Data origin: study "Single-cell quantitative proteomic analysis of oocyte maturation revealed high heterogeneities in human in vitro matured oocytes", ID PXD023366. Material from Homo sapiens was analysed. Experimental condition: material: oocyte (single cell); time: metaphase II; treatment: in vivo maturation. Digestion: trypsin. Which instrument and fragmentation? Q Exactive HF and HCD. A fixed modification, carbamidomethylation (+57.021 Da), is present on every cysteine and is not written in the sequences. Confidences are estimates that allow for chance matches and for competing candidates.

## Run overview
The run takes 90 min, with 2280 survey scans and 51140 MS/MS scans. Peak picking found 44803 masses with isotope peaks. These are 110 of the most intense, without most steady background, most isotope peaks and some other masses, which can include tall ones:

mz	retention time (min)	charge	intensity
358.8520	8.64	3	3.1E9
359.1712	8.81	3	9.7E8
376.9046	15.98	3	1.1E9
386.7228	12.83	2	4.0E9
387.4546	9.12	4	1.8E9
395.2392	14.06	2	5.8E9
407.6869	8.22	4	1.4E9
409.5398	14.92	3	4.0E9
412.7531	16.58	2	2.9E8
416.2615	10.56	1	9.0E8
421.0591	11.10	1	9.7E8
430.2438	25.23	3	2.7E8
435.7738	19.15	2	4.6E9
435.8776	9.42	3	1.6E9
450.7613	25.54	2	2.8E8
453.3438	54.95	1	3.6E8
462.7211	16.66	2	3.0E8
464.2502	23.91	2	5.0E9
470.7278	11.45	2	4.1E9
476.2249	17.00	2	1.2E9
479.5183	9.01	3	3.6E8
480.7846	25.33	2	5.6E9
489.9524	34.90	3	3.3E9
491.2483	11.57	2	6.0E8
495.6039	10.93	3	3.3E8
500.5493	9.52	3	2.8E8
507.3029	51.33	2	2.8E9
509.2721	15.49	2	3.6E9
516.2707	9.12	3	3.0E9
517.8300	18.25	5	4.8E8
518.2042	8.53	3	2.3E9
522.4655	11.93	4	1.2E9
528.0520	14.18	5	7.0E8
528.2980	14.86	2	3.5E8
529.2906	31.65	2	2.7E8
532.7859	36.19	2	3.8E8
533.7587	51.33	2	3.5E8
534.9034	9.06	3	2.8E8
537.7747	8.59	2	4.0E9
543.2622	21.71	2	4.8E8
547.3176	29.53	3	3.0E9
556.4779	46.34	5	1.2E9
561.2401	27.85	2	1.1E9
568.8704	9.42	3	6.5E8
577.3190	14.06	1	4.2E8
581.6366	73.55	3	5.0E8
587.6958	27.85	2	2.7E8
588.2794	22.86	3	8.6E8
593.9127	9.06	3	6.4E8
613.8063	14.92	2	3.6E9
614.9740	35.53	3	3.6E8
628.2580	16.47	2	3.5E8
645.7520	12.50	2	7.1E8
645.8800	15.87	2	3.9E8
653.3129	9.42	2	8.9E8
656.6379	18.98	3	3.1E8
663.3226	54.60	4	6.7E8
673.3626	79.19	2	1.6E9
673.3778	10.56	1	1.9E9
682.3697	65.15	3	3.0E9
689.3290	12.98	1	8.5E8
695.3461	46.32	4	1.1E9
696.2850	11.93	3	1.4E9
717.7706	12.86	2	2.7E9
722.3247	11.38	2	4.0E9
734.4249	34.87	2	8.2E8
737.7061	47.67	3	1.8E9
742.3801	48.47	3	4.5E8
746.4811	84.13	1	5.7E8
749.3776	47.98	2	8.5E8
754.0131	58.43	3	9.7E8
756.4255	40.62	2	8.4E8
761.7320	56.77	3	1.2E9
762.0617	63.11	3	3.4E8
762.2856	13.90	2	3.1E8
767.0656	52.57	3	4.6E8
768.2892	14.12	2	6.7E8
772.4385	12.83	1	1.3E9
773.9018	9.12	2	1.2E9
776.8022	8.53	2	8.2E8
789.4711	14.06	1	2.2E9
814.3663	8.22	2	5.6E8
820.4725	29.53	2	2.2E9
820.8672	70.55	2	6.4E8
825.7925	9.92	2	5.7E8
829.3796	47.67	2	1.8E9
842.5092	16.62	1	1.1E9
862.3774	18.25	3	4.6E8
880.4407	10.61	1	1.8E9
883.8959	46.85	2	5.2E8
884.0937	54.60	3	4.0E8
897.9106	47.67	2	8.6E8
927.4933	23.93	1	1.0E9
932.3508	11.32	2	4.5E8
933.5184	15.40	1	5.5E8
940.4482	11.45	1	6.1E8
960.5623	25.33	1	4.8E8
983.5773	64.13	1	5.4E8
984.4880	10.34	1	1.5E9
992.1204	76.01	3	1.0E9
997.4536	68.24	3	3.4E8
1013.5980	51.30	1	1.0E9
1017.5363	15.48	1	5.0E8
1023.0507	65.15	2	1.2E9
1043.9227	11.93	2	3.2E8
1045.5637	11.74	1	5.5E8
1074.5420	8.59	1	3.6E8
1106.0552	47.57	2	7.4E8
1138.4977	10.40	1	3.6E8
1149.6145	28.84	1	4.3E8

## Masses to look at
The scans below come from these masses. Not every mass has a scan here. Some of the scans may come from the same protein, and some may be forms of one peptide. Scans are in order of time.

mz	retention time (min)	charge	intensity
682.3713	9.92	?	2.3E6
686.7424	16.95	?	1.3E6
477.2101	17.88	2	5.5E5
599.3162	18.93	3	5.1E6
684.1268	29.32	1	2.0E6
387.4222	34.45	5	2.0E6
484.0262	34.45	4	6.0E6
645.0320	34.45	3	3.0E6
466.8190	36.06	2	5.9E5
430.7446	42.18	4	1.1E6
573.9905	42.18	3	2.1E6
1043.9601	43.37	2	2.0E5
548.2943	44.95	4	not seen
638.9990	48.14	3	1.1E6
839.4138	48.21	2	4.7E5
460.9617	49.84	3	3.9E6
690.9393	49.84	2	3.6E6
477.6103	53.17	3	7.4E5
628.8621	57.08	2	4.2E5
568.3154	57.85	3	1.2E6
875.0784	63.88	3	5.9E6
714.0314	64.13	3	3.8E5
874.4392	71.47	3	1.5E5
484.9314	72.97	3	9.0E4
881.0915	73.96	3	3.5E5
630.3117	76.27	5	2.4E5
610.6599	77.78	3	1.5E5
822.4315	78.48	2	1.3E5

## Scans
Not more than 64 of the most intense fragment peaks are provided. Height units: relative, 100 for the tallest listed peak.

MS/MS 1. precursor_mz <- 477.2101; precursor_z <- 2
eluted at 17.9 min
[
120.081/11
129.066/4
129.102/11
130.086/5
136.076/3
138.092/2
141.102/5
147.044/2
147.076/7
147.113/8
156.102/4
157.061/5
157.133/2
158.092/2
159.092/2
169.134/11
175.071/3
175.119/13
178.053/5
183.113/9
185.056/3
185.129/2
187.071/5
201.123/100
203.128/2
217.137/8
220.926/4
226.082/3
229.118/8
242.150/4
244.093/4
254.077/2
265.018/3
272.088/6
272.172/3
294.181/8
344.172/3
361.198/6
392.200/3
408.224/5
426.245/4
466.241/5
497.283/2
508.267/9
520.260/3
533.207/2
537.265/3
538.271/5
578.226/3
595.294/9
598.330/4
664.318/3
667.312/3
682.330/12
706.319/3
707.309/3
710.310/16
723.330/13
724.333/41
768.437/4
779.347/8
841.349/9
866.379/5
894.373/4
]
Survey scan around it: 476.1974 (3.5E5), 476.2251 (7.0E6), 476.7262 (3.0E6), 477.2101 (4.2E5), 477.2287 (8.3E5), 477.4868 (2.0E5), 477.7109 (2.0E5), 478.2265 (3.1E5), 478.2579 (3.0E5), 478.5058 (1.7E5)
What each peak is: y1 175.119 | y2 361.198 | y3 508.267 | y4 595.294 | y5 682.330 | y6 779.347 | y7 866.379 | b2 175.071 | b3 272.088 | y1-NH3 158.092 | y2-NH3 344.172 | y5-H2O 664.318 | b2-H2O 157.061 | b3-H2O 254.077 | a2 147.076 | a3 244.093 | imm. F 120.081 | imm. W 159.092
Suggested sequence: SSD[-18.0106]SSFWR
Confidence in the match: 0.85
Protein: T-cell leukemia/lymphoma protein 1A (TCL1A, P56279)

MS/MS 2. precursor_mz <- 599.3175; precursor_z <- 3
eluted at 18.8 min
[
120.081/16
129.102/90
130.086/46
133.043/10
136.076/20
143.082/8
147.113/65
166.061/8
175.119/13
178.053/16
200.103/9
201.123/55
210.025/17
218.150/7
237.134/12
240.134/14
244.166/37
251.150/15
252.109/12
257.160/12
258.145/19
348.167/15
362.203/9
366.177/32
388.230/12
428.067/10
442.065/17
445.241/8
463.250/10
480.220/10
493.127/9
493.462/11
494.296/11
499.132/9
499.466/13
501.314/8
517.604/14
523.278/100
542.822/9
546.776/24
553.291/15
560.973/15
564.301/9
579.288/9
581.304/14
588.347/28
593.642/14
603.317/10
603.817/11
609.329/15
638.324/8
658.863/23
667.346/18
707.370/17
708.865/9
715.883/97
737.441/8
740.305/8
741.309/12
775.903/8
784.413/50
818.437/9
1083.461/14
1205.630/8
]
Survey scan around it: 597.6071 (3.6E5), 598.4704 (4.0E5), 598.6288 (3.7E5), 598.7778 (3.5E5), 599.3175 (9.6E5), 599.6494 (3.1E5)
What each peak is: y1 147.113 | b9 2+ 546.776 | b10 1205.630 | b10 2+ 603.317 | y1-H2O 129.102 | y1-NH3 130.086 | y2-H2O 257.160 | y2-NH3 258.145 | parent-NH3 3+ 593.642 | imm. F 120.081 | imm. C(cam) 133.043 | b10 2+ iso1 603.817
Suggested sequence: QLTRM[+15.9949]LADFLRCQK
Confidence in the match: 0.60
Protein: Regulation of nuclear pre-mRNA domain-containing protein 1A (RPRD1A, Q96P16), if the peptide is right

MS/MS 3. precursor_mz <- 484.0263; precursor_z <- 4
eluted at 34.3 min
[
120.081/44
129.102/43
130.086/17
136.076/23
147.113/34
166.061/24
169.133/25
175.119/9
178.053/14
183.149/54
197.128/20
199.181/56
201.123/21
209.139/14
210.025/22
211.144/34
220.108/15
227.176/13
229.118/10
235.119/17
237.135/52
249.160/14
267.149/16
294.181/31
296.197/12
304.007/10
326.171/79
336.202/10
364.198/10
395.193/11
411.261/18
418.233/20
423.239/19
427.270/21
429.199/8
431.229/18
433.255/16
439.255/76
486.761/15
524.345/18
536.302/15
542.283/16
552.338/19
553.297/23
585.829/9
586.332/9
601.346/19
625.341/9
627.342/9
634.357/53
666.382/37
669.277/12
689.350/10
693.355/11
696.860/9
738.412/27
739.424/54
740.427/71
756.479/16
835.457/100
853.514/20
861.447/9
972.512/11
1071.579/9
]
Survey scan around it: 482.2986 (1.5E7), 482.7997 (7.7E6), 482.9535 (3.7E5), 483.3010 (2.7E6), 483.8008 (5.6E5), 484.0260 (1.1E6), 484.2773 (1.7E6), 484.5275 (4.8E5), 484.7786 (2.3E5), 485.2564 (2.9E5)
What each peak is: y1 147.113 | y2 294.181 | y5 601.346 | y7 835.457 | y7 2+ 418.233 | y8 972.512 | y8 2+ 486.761 | y9 1071.579 | y9 2+ 536.302 | y10 2+ 585.829 | y11 2+ 634.357 | y11 3+ 423.239 | b2 211.144 | b4 439.255 | b5 552.338 | b6 666.382 | y1-H2O 129.102 | y1-NH3 130.086 | a2 183.149 | a4 411.261 | a5 524.345 | internal-PV-CO 169.133 | internal-PV 197.128 | internal-LD-CO 201.123 | internal-VH-CO 209.139 | internal-LD 229.118 | internal-HP 235.119 | internal-VH 237.135 | internal-PVV 296.197 | internal-PLD 326.171 | internal-VVH 336.202 | internal-HPHG 429.199 | internal-PVVH 433.255 | internal-PHGHI 542.283 | internal-PLDIN 553.297 | internal-PHGHIF 689.350 | imm. F 120.081 | y10 2+ iso1 586.332
Suggested sequence: LPLDINPVVHPHGHIFK
Confidence in the match: 0.98
Protein: Tubulin--tyrosine ligase-like protein 12 (TTLL12, Q14166)

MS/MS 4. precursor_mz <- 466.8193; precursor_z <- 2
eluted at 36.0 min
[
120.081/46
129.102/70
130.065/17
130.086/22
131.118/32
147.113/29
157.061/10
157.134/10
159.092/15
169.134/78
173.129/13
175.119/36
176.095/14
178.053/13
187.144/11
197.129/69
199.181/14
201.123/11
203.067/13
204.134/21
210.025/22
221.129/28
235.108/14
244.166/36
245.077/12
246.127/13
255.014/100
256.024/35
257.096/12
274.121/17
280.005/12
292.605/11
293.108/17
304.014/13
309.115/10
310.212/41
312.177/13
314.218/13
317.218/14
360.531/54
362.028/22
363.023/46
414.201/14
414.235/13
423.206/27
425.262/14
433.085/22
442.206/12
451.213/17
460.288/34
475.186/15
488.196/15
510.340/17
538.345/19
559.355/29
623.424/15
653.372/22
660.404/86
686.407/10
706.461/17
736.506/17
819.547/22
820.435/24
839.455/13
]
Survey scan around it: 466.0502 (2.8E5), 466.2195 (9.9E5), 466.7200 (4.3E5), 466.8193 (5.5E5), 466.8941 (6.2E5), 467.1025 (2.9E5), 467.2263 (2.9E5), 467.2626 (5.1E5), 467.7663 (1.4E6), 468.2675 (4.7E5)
What each peak is: y1 147.113 | y1-H2O 129.102 | y1-NH3 130.086 | imm. F 120.081
Suggested sequence: KKVIAVFK
Confidence in the match: 0.60
Protein: Midasin (MDN1, Q9NU22), if the peptide is right
Probably mixed in: ISDEDWDIIHR, charge 3, m/z 466.89; its peaks: y1 175.119 | b2 201.123 | y2 312.177 | y3 425.262 | y4 538.345 | y5 653.372 | y6 839.455

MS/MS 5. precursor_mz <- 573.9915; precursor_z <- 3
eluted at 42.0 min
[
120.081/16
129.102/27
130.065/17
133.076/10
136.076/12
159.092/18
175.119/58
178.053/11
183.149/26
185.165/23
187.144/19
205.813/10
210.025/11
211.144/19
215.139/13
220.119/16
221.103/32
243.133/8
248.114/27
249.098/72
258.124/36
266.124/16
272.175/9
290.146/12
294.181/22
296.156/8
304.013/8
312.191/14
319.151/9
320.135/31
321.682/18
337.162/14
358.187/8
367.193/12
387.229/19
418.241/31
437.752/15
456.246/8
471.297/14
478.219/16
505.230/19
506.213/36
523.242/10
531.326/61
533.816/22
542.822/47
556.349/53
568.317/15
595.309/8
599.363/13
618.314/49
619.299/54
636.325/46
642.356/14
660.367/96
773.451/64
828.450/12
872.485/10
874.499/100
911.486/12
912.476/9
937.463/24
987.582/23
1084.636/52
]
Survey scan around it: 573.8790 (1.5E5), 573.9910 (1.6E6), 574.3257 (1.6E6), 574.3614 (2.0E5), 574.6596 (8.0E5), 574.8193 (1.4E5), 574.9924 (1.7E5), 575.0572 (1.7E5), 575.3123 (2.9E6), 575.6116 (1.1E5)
What each peak is: y1 175.119 | y2 290.146 | y3 418.241 | y4 531.326 | y5 660.367 | y6 773.451 | y6 2+ 387.229 | y7 874.499 | y7 2+ 437.752 | y8 987.582 | y9 1084.636 | y9 2+ 542.822 | y10 2+ 599.363 | b2 266.124 | b3 337.162 | b4 523.242 | b5 636.325 | b6 2+ 367.193 | y5-H2O 642.356 | y5-H2O 2+ 321.682 | y9-H2O 2+ 533.816 | b2-H2O 248.114 | b2-NH3 249.098 | b3-H2O 319.151 | b3-NH3 320.135 | b4-H2O 505.230 | b4-NH3 506.213 | b5-H2O 618.314 | b5-NH3 619.299 | b6-H2O 2+ 358.187 | b7-H2O 828.450 | parent-NH3 3+ 568.317 | internal-LP-CO 183.149 | internal-LT-CO 187.144 | internal-LP 211.144 | internal-LT 215.139 | internal-IE 243.133 | internal-AW 258.124 | internal-PLT-H2O 294.181 | internal-PLT 312.191 | imm. W 159.092
Suggested sequence: QHAWLPLTIEIKDR
Confidence in the match: 0.99
Protein: T-cell leukemia/lymphoma protein 1A (TCL1A, P56279)

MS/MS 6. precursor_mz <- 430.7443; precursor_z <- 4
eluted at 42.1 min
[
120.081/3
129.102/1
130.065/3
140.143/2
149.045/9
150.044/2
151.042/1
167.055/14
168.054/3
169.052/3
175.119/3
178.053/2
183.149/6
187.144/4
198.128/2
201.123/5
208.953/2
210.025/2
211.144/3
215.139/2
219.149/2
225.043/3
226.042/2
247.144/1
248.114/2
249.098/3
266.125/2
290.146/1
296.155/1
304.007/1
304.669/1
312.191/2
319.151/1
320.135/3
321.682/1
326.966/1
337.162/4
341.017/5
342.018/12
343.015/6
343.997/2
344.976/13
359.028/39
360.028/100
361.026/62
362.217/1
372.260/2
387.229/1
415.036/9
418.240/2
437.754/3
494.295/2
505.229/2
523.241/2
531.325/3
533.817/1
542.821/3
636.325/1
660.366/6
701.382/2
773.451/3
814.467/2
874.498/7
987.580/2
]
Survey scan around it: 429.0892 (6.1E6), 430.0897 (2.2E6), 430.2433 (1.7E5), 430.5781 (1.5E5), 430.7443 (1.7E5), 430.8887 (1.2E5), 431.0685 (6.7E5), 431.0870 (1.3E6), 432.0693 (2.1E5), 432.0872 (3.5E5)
Same neutral mass as scan 5, at another charge and at about the same time. The peaks in common include that scan's y4, y5, y6, y6 2+, y7, y7 2+, y8 and y9 2+.
What each peak is: y1 175.119 | y2 290.146 | y3 418.240 | y4 531.325 | y5 660.366 | y6 773.451 | y6 2+ 387.229 | y7 874.498 | y7 2+ 437.754 | y8 987.580 | y8 2+ 494.295 | y9 2+ 542.821 | y9 3+ 362.217 | b2 266.125 | b3 337.162 | b4 523.241 | b5 636.325 | y5-H2O 2+ 321.682 | y9-H2O 2+ 533.817 | b2-H2O 248.114 | b2-NH3 249.098 | b3-H2O 319.151 | b3-NH3 320.135 | b4-H2O 505.229
Suggested sequence: QHAWLPLTIEIKDR
Confidence in the match: 0.99
Protein: T-cell leukemia/lymphoma protein 1A (TCL1A, P56279)

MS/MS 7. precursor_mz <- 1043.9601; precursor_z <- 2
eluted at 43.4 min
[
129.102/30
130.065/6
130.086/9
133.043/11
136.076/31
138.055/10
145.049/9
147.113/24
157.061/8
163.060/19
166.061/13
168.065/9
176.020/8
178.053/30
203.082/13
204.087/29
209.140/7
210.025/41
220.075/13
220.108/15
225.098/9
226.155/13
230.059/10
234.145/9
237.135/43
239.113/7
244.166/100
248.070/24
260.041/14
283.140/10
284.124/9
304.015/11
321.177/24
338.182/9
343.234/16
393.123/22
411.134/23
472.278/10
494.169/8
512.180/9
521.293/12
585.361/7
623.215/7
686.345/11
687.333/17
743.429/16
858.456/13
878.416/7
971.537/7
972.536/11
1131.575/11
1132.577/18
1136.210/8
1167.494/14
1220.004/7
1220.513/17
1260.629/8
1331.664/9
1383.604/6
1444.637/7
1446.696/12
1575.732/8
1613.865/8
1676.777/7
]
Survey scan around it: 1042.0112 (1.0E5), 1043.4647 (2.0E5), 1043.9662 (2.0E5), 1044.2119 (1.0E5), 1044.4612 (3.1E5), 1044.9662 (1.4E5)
What each peak is: y1 147.113 | y2 244.166 | y3 343.234 | y4 472.278 | y5 585.361 | y7 743.429 | y8 858.456 | y9 971.537 | y10 1131.575 | y12 1331.664 | y14 1575.732 | y15 1676.777 | b2 248.070 | b3 411.134 | b4 512.180 | y1-H2O 129.102 | y1-NH3 130.086 | y2-H2O 226.155 | b2-H2O 230.059 | b3-H2O 393.123 | b4-H2O 494.169 | b5-H2O 623.215 | a1 133.043 | a2 220.075 | imm. Y 136.076
Suggested sequence: CSYTEDAQ[+0.9840]CIDGTIEVPK
Confidence in the match: 0.90
Protein: Beta-2-glycoprotein 1 (APOH, P02749)

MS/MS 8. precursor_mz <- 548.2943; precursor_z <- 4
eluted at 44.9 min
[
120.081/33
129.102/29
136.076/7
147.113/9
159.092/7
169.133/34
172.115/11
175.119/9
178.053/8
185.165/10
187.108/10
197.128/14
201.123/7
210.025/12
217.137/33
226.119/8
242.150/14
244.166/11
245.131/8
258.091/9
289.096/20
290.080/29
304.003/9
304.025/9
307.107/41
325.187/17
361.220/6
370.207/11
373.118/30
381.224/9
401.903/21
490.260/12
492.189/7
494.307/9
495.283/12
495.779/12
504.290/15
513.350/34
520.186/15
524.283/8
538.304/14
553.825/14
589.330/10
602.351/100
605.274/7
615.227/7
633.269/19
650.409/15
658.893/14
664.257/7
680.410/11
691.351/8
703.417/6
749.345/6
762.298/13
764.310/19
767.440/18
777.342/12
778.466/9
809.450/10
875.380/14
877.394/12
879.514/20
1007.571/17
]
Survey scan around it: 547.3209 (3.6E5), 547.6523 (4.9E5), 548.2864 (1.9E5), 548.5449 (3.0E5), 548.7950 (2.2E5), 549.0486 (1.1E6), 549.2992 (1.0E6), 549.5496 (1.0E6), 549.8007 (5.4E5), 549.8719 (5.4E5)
What each peak is: y1 147.113 | y2 244.166 | y3 381.224 | y4 494.307 | y6 680.410 | y7 767.440 | y1-H2O 129.102 | imm. F 120.081
Suggested sequence: TKDGKLPFCAM[+15.9949]GVSSVIHPK picked at isotope +2
Confidence in the match: 0.85
Protein: Oxygen-dependent coproporphyrinogen-III oxidase, mitochondrial (CPOX, P36551)

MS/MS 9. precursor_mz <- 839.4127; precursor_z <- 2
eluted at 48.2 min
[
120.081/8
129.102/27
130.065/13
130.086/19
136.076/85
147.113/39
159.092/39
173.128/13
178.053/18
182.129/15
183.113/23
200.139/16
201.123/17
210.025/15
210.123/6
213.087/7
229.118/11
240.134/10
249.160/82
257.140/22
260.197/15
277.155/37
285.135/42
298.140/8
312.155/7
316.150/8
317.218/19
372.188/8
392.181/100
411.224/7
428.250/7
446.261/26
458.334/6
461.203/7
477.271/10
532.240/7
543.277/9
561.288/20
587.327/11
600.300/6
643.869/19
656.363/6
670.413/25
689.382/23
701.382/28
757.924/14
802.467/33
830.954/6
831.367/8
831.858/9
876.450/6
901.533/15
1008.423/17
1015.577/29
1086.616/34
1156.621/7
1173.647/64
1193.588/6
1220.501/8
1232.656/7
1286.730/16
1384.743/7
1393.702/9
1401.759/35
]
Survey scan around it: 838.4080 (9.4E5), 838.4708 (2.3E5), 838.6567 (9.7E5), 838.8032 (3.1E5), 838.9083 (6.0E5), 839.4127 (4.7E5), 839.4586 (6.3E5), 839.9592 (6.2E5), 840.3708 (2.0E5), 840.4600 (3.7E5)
What each peak is: y1 147.113 | y2 260.197 | y4 458.334 | y6 670.413 | y10 1193.588 | y12 1393.702 | b2 285.135 | b8 1008.423 | b10 1220.501 | y1-H2O 129.102 | y1-NH3 130.086 | a2 257.140 | internal-PDV 312.155 | internal-PDVV 411.224 | imm. F 120.081 | imm. Y 136.076
Suggested sequence: HFTVMNYDPDVVLK
Confidence in the match: 0.90
Protein: Tubulin--tyrosine ligase-like protein 12 (TTLL12, Q14166)
Probably mixed in: YLDLSANVLKDEGLK, charge 2, m/z 839.46; its peaks: b2 277.155 | y3 317.218 | b3 392.181 | y4 446.261 | y5 561.288 | y6 689.382 | y7 802.467 | b8 876.450 | y8 901.533 | y9 1015.577 | y10 1086.616 | y11 1173.647 | b11 1232.656 | y12 1286.730 | y13 1401.759

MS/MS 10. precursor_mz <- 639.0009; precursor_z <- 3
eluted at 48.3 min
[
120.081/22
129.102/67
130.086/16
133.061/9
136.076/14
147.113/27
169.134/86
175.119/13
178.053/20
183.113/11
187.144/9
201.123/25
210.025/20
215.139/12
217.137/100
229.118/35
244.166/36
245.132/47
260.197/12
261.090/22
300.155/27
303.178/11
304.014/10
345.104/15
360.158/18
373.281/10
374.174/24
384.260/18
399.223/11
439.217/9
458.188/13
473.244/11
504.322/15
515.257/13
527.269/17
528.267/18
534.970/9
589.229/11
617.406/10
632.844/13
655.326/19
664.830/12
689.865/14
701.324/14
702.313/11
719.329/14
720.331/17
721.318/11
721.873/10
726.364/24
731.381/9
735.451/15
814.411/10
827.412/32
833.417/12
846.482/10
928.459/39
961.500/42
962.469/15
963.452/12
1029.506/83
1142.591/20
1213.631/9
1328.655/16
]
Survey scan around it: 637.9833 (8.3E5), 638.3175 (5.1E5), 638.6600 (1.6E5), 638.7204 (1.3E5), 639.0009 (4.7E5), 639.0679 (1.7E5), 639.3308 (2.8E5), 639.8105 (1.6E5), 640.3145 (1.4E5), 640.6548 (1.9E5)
What each peak is: y1 175.119 | y2 303.178 | y4 527.269 | y5 655.326 | y6 726.364 | y7 827.412 | y8 928.459 | y9 1029.506 | y9 2+ 515.257 | y10 1142.591 | y11 1213.631 | y12 1328.655 | y12 2+ 664.830 | b2 245.132 | b3 374.174 | b4 473.244 | a2 217.137 | internal-IDA 300.155 | internal-MEV 360.158 | internal-VIDA 399.223
Suggested sequence: IMEVIDAITTTAQSHQR picked at isotope +1
Confidence in the match: 0.90

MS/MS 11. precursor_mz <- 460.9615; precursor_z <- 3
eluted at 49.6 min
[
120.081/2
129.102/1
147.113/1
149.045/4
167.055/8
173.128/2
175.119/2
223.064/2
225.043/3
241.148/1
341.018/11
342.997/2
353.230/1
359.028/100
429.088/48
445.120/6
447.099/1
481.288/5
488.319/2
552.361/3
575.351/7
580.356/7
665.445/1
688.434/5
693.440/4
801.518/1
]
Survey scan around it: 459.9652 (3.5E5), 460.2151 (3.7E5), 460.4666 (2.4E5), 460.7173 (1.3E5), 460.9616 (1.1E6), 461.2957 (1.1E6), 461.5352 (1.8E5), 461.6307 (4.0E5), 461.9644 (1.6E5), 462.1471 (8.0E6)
What each peak is: y1 175.119 | y4 488.319 | y5 575.351 | y6 688.434 | y7 801.518 | b3 353.230 | b4 481.288 | b4 2+ 241.148 | b5 580.356 | b6 693.440 | a5 552.361 | a6 665.445
Suggested sequence: RPVQVLLSSLLR
Confidence in the match: 0.99
Protein: NACHT, LRR and PYD domains-containing protein 4 (NLRP4, Q96MN2)

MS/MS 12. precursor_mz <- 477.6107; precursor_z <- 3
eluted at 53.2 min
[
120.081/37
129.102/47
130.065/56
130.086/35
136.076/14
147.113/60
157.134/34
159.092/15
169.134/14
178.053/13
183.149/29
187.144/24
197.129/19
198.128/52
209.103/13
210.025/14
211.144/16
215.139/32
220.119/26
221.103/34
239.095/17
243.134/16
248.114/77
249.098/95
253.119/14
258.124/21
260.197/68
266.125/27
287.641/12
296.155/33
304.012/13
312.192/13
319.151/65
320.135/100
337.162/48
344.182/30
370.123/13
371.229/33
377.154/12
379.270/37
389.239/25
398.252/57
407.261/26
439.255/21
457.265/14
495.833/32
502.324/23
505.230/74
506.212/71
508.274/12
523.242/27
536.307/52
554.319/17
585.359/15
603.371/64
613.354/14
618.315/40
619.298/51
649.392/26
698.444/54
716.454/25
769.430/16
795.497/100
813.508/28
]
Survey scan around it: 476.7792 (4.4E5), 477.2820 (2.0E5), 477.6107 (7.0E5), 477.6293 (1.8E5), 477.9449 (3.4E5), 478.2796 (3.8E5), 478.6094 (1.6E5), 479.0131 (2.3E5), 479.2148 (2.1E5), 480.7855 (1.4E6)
What each peak is: no assignments
Suggested sequence: no reliable match

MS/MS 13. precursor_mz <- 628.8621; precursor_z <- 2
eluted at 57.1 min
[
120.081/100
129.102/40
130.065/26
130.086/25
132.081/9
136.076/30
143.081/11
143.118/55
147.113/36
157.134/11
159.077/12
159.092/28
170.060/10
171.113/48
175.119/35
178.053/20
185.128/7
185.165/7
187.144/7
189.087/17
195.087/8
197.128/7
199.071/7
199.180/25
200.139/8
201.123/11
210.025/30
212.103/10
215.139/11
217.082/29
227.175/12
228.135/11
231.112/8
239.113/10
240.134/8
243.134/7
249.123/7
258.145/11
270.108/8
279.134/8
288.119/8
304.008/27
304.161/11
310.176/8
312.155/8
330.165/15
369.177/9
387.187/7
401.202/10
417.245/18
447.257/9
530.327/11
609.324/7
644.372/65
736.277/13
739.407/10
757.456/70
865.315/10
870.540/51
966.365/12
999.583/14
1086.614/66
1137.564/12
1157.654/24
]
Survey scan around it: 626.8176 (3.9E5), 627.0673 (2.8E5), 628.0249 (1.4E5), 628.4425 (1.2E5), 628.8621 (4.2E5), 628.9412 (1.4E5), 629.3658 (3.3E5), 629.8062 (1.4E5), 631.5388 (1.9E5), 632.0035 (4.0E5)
What each peak is: y1 175.119 | y2 304.161 | y3 417.245 | y4 530.327 | y5 644.372 | y6 757.456 | y7 870.540 | y8 999.583 | y9 1086.614 | y10 1157.654 | b2 171.113 | b3 258.145 | b4 387.187 | b3-H2O 240.134 | b4-H2O 369.177 | a2 143.118 | internal-ASE-H2O 270.108 | internal-ASE 288.119 | internal-SEL-H2O 312.155 | internal-SEL 330.165 | internal-ASEL 401.202
Suggested sequence: VASELINILER
Confidence in the match: 0.99
Protein: Probable ATP-dependent RNA helicase DDX43 (DDX43, Q9NXZ2)

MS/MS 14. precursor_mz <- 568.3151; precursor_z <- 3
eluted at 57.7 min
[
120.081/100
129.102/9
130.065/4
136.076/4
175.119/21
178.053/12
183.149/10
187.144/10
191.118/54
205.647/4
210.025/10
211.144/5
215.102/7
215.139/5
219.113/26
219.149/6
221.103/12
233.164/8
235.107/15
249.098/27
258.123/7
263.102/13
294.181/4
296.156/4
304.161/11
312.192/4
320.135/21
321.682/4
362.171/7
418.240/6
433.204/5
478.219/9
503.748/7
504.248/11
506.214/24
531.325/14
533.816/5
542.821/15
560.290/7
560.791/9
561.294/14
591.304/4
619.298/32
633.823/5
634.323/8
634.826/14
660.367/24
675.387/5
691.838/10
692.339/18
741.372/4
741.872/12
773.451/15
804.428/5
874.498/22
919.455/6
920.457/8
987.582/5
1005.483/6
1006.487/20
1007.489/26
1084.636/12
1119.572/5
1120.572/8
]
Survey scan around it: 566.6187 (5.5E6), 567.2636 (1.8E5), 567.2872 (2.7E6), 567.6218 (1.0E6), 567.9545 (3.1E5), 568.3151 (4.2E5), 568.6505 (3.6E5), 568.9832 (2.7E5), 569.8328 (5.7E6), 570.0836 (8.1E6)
Compared with scan 6, the neutral mass is about 17.02 Da lighter. Shared peaks include scan 6's y1, y3, y4, y5, y6, y7, y8 and y9 2+. Moved by the same mass: scan 6's b2 to 249.098, b3 to 320.135, b4 to 506.214, b5 to 619.298.
What each peak is: y1 175.119 | y3 418.240 | y4 531.325 | y5 660.367 | y6 773.451 | y7 874.498 | y8 987.582 | y9 1084.636 | y9 2+ 542.821 | b2 249.098 | b3 320.135 | b4 506.214 | b5 619.298 | y5-H2O 2+ 321.682 | y9-H2O 2+ 533.816 | a2 221.103 | a4 478.219 | a5 591.304 | internal-PLT-H2O 294.181 | internal-PLT 312.192
Suggested sequence: [-17.0265]-QHAWLPLTIEIKDR
Confidence in the match: 0.99
Protein: T-cell leukemia/lymphoma protein 1A (TCL1A, P56279)

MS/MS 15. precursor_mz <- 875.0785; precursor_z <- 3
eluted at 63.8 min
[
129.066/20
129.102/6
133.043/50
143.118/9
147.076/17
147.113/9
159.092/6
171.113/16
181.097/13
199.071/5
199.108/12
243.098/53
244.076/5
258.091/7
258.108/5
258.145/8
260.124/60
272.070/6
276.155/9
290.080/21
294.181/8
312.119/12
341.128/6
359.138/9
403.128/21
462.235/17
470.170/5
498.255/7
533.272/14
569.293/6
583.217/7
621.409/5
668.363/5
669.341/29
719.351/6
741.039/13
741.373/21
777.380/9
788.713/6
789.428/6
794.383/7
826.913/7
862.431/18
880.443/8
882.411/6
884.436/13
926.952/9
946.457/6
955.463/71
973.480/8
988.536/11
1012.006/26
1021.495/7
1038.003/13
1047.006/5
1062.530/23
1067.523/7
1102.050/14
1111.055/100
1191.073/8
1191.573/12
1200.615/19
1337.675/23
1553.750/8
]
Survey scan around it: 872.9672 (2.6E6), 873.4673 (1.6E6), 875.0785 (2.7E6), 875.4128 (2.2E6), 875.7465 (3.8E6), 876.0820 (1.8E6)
What each peak is: y1 147.113 | y2 276.155 | y3 462.235 | y4 533.272 | y5 719.351 | y7 988.536 | y9 1200.615 | y10 1337.675 | y10 2+ 669.341 | y12 1553.750 | y12 2+ 777.380 | y13 2+ 826.913 | y14 2+ 862.431 | y15 2+ 926.952 | y16 2+ 955.463 | y17 2+ 1012.006 | y18 2+ 1062.530 | y19 2+ 1111.055 | y19 3+ 741.039 | y20 2+ 1191.073 | y20 3+ 794.383 | b2 243.098 | b3 403.128 | y1-H2O 129.102 | y2-H2O 258.145 | y16-H2O 2+ 946.457 | y19-H2O 2+ 1102.050 | b5-H2O 583.217 | internal-LG-CO 143.118 | internal-LG 171.113 | internal-PT-H2O 181.097 | internal-PT 199.108 | internal-CP 258.091 | internal-GEA 258.108 | internal-EC-H2O 272.070 | internal-EC 290.080 | internal-CPT-H2O 341.128 | internal-CPT 359.138 | internal-PTLGE 498.255 | internal-PTLGEA 569.293 | imm. C(cam) 133.043 | imm. W 159.092 | y19 3+ iso1 741.373 | y20 2+ iso1 1191.573
Suggested sequence: [+42.0106]-AECPTLGEAVTDHPDRLWAWEK
Confidence in the match: 0.99
Protein: T-cell leukemia/lymphoma protein 1A (TCL1A, P56279)

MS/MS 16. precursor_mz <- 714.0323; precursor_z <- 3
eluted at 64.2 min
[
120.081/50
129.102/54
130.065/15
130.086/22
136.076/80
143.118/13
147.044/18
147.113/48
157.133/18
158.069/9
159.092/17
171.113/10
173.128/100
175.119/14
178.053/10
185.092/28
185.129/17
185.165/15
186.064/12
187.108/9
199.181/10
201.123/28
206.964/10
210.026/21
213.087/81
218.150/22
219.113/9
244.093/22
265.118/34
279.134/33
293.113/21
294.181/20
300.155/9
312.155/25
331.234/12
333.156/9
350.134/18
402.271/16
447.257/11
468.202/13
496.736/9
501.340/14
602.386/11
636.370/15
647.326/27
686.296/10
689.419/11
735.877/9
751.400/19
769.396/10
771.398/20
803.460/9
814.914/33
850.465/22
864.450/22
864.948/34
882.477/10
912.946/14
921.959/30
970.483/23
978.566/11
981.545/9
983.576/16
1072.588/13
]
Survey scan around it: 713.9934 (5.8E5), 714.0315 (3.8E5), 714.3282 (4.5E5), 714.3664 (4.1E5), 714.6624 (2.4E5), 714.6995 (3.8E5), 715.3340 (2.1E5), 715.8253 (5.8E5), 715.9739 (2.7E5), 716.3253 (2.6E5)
What each peak is: y1 147.113 | y2 294.181 | y5 636.370 | y6 751.400 | y7 850.465 | y8 978.566 | y12 2+ 735.877 | y14 2+ 814.914 | y15 2+ 864.450 | y16 2+ 921.959 | y17 2+ 970.483 | y17 3+ 647.326 | b2 201.123 | y1-H2O 129.102 | y1-NH3 130.086 | y16-H2O 2+ 912.946 | a2 173.128 | internal-PDV 312.155 | imm. F 120.081 | y15 2+ iso1 864.948
Suggested sequence: SLPDVSATDFEKVDLTQFK
Confidence in the match: 0.99
Protein: Isoform A of Ketohexokinase (KHK, P50053-2) (or a close relative)

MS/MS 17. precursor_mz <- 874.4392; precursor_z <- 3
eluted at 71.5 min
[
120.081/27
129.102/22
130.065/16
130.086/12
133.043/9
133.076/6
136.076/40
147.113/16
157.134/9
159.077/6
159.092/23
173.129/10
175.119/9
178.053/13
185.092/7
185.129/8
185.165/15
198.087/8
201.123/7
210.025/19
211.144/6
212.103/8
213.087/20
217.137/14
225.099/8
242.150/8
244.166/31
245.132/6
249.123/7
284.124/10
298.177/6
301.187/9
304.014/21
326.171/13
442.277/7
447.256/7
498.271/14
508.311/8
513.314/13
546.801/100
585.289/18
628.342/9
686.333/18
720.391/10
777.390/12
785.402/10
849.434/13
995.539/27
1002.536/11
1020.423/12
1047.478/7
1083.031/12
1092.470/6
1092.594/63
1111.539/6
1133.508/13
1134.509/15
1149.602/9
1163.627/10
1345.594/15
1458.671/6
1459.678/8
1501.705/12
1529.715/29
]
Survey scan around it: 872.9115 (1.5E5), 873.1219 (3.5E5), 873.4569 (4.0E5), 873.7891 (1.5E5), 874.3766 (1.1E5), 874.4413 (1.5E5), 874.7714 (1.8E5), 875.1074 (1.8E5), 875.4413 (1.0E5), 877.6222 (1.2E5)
What each peak is: y1 147.113 | y2 244.166 | y5 585.289 | y6 686.333 | y7 785.402 | y9 995.539 | y9 2+ 498.271 | y10 1092.594 | y10 2+ 546.801 | y11 1163.627 | y20 2+ 1083.031 | b2 159.077 | b10 1020.423 | b11 1133.508 | b13 1345.594 | b14 1458.671 | b15 1529.715 | y1-H2O 129.102 | y1-NH3 130.086 | b3-H2O 198.087 | a15 1501.705 | internal-IA-CO 157.134 | internal-VT-CO 173.129 | internal-PD-CO 185.092 | internal-IA 185.129 | internal-VT 201.123 | internal-LP 211.144 | internal-PD 213.087 | internal-LQ 242.150 | internal-VTP 298.177 | internal-LPD 326.171 | internal-PPLVT 508.311 | b11 iso1 1134.509 | b14 iso1 1459.678
Suggested sequence: GTGLQPGEEELPDIAPPLVTPDEPK + a sodium ion in place of a proton (+21.982 Da) (site open)
Confidence in the match: 0.90
Protein: Ubiquitin carboxyl-terminal hydrolase 5 (USP5, P45974)

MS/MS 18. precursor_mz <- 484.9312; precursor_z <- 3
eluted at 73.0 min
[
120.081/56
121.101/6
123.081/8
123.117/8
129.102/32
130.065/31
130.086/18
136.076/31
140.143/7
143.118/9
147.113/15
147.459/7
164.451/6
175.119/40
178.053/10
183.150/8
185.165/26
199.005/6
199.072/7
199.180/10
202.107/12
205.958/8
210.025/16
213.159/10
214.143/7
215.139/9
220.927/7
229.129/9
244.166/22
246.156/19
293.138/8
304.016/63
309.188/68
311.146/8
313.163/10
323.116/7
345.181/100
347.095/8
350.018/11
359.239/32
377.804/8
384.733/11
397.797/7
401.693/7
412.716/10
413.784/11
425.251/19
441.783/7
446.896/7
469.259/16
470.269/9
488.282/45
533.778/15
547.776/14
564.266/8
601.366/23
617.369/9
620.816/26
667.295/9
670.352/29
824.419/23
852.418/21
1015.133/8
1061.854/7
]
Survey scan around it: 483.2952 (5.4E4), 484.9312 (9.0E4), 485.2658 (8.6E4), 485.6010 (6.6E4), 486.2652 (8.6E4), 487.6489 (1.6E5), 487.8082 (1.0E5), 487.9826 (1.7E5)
What each peak is: y1 175.119 | y2 246.156 | y3 359.239 | y4 488.282 | y5 601.366 | y10 2+ 620.816 | y11 2+ 670.352 | b2 213.159 | b7 852.418 | y2-NH3 229.129 | y4-H2O 470.269 | a2 185.165 | a7 824.419 | imm. Y 136.076
Suggested sequence: IVILPDYLEIAR + a calcium ion in place of two protons (+37.947 Da) (site open)
Confidence in the match: 0.90
Protein: Ubiquitin carboxyl-terminal hydrolase 5 (USP5, P45974)

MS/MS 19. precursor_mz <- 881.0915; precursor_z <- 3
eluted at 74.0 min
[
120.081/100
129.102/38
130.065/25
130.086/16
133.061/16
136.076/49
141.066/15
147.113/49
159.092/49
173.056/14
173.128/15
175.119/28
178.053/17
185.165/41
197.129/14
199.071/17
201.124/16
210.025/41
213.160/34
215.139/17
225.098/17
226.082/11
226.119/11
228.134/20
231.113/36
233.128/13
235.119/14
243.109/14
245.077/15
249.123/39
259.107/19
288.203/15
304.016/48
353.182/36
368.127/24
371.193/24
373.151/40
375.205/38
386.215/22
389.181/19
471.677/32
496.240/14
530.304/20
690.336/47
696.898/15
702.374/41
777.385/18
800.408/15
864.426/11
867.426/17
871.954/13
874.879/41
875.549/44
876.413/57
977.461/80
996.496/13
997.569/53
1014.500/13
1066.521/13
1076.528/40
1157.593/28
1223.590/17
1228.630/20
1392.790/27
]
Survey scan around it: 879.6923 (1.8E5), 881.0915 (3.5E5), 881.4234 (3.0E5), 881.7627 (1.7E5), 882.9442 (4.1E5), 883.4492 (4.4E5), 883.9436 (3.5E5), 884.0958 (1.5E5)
What each peak is: y1 175.119 | y2 288.203 | y4 530.304 | y5 690.336 | y6 876.413 | y7 977.461 | y8 1076.528 | y9 1223.590 | b3 371.193 | b9 1014.500 | b3-H2O 353.182 | b9-H2O 996.496 | a2 215.139 | imm. F 120.081 | imm. W 159.092
Suggested sequence: ELQVQDSTLSESTFVTWCNQLR
Confidence in the match: 0.90
Protein: NACHT, LRR and PYD domains-containing protein 4 (NLRP4, Q96MN2)

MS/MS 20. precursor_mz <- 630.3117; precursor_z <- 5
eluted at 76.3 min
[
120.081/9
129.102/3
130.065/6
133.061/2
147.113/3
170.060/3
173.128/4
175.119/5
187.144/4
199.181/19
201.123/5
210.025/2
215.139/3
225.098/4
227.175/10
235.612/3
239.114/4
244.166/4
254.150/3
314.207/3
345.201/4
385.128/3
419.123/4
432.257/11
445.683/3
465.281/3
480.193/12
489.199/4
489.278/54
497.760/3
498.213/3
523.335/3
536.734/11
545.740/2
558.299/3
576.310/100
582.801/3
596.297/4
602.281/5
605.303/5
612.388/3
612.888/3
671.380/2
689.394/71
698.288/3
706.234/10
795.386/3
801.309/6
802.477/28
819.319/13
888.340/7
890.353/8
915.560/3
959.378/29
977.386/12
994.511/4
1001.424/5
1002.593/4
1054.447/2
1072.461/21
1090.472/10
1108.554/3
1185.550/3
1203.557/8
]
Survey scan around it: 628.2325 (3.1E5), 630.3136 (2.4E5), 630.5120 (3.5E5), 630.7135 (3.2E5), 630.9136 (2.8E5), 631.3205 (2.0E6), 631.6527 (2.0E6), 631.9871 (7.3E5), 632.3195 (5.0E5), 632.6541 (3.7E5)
What each peak is: y1 175.119 | b9 977.386 | b10 1090.472 | b11 1203.557 | b9-H2O 959.378 | b10-H2O 1072.461 | b11-H2O 1185.550 | imm. F 120.081
Suggested sequence: SELSGNMEELILALFMPPTYYDAWSLR picked at isotope +1
Confidence in the match: 0.60
Protein: Annexin A7 (ANXA7, P20073), if the peptide is right

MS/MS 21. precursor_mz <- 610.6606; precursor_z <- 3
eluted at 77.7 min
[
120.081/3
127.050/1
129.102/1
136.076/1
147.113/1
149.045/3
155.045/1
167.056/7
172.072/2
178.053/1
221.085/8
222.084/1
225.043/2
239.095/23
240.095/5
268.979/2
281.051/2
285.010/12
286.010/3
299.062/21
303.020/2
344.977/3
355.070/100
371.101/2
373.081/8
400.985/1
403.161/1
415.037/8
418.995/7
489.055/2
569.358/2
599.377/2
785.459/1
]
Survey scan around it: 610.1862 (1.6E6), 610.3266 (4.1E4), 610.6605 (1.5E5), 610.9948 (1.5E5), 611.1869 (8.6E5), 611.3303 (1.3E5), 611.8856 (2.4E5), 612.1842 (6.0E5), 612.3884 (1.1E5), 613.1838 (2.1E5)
What each peak is: y1 147.113 | y5 599.377 | y6 785.459 | b2 172.072 | y1-H2O 129.102 | b2-NH3 155.045 | imm. F 120.081
Suggested sequence: GNEFLFSHLWPLIEK
Confidence in the match: 0.90
Protein: Isoamyl acetate-hydrolyzing esterase 1 homolog (IAH1, Q2TAA2)

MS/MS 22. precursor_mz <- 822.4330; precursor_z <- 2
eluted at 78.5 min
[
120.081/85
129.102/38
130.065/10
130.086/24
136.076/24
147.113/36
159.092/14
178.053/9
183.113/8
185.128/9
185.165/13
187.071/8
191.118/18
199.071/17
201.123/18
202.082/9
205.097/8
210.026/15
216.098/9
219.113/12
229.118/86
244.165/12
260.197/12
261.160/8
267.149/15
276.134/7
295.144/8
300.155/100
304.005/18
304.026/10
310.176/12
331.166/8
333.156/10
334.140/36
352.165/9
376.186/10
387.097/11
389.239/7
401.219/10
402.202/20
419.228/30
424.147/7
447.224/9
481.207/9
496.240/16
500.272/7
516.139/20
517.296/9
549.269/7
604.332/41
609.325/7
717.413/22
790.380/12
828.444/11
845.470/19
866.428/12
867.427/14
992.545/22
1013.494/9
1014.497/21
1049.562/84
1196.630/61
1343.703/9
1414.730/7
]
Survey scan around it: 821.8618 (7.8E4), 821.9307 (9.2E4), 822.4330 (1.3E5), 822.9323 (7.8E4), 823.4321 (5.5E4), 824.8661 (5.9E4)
What each peak is: y1 147.113 | y2 260.197 | y3 389.239 | y4 517.296 | y5 604.332 | y6 717.413 | y7 845.470 | y8 992.545 | y9 1049.562 | y10 1196.630 | y11 1343.703 | y12 1414.730 | b2 229.118 | b3 300.155 | b4 447.224 | y1-H2O 129.102 | y1-NH3 130.086 | y4-NH3 500.272 | y7-NH3 828.444 | a2 201.123 | a4 419.228 | internal-DA 187.071 | internal-AF-CO 191.118 | internal-FG 205.097 | internal-SQ 216.098 | internal-AF 219.113 | internal-FF-CO 267.149 | internal-FQ 276.134 | internal-FF 295.144 | internal-GFQ 333.156 | internal-DAF 334.140 | internal-FFG 352.165 | internal-DAFF 481.207 | imm. F 120.081
Suggested sequence: LDAFFGFQLSQEIK picked at isotope +1
Confidence in the match: 0.99
Protein: NACHT, LRR and PYD domains-containing protein 4 (NLRP4, Q96MN2)

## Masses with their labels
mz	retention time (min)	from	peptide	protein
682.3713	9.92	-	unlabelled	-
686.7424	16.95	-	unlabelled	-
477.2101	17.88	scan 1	SSD[-18.0106]SSFWR	TCL1A
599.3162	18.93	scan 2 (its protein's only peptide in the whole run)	QLTRM[+15.9949]LADFLRCQK (uncertain)	RPRD1A, if the peptide is right (rests on one peptide)
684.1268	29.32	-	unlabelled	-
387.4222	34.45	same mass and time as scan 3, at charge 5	LPLDINPVVHPHGHIFK	TTLL12
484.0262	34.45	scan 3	LPLDINPVVHPHGHIFK	TTLL12
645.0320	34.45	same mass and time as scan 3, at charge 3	LPLDINPVVHPHGHIFK	TTLL12
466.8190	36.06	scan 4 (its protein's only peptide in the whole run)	KKVIAVFK (uncertain)	MDN1, if the peptide is right (rests on one peptide)
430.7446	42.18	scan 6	QHAWLPLTIEIKDR	TCL1A
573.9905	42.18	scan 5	QHAWLPLTIEIKDR	TCL1A
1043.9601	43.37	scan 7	CSYTEDAQ[+0.9840]CIDGTIEVPK	APOH
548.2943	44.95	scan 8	TKDGKLPFCAM[+15.9949]GVSSVIHPK picked at isotope +2	CPOX
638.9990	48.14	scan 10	IMEVIDAITTTAQSHQR picked at isotope +1	-
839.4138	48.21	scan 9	HFTVMNYDPDVVLK	TTLL12
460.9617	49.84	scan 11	RPVQVLLSSLLR	NLRP4
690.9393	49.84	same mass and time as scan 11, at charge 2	RPVQVLLSSLLR	NLRP4
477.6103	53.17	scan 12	unlabelled	-
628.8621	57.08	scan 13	VASELINILER	DDX43
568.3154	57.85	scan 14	[-17.0265]-QHAWLPLTIEIKDR	TCL1A
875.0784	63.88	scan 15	[+42.0106]-AECPTLGEAVTDHPDRLWAWEK	TCL1A
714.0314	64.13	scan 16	SLPDVSATDFEKVDLTQFK	KHK (or a close relative)
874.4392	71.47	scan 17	GTGLQPGEEELPDIAPPLVTPDEPK, carrying a sodium ion in place of a proton (+21.982 Da) at an undetermined site	USP5
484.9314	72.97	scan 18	IVILPDYLEIAR plus a calcium ion in place of two protons (+37.947 Da), site not determined	USP5
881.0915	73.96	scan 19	ELQVQDSTLSESTFVTWCNQLR	NLRP4
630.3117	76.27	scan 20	SELSGNMEELILALFMPPTYYDAWSLR picked at isotope +1 (uncertain)	ANXA7, if the peptide is right
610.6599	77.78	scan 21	GNEFLFSHLWPLIEK	IAH1
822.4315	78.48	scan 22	LDAFFGFQLSQEIK picked at isotope +1	NLRP4

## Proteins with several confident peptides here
- Scans 1, 5, 6, 14 and 15: 3 peptides of T-cell leukemia/lymphoma protein 1A (TCL1A, P56279). These scans cover residues 2-23, 31-44 and 86-93 of its 114 residues.
- Scans 3 and 9: 2 peptides of Tubulin--tyrosine ligase-like protein 12 (TTLL12, Q14166). These scans cover residues 290-306 and 511-524 of its 644 residues.
- Scans 11, 19 and 22: 3 peptides of NACHT, LRR and PYD domains-containing protein 4 (NLRP4, Q96MN2). These scans cover residues 255-266, 515-528 and 642-663 of its 994 residues.
- Scans 17 and 18: 2 peptides of Ubiquitin carboxyl-terminal hydrolase 5 (USP5, P45974). These scans cover residues 122-133 and 604-628 of its 858 residues.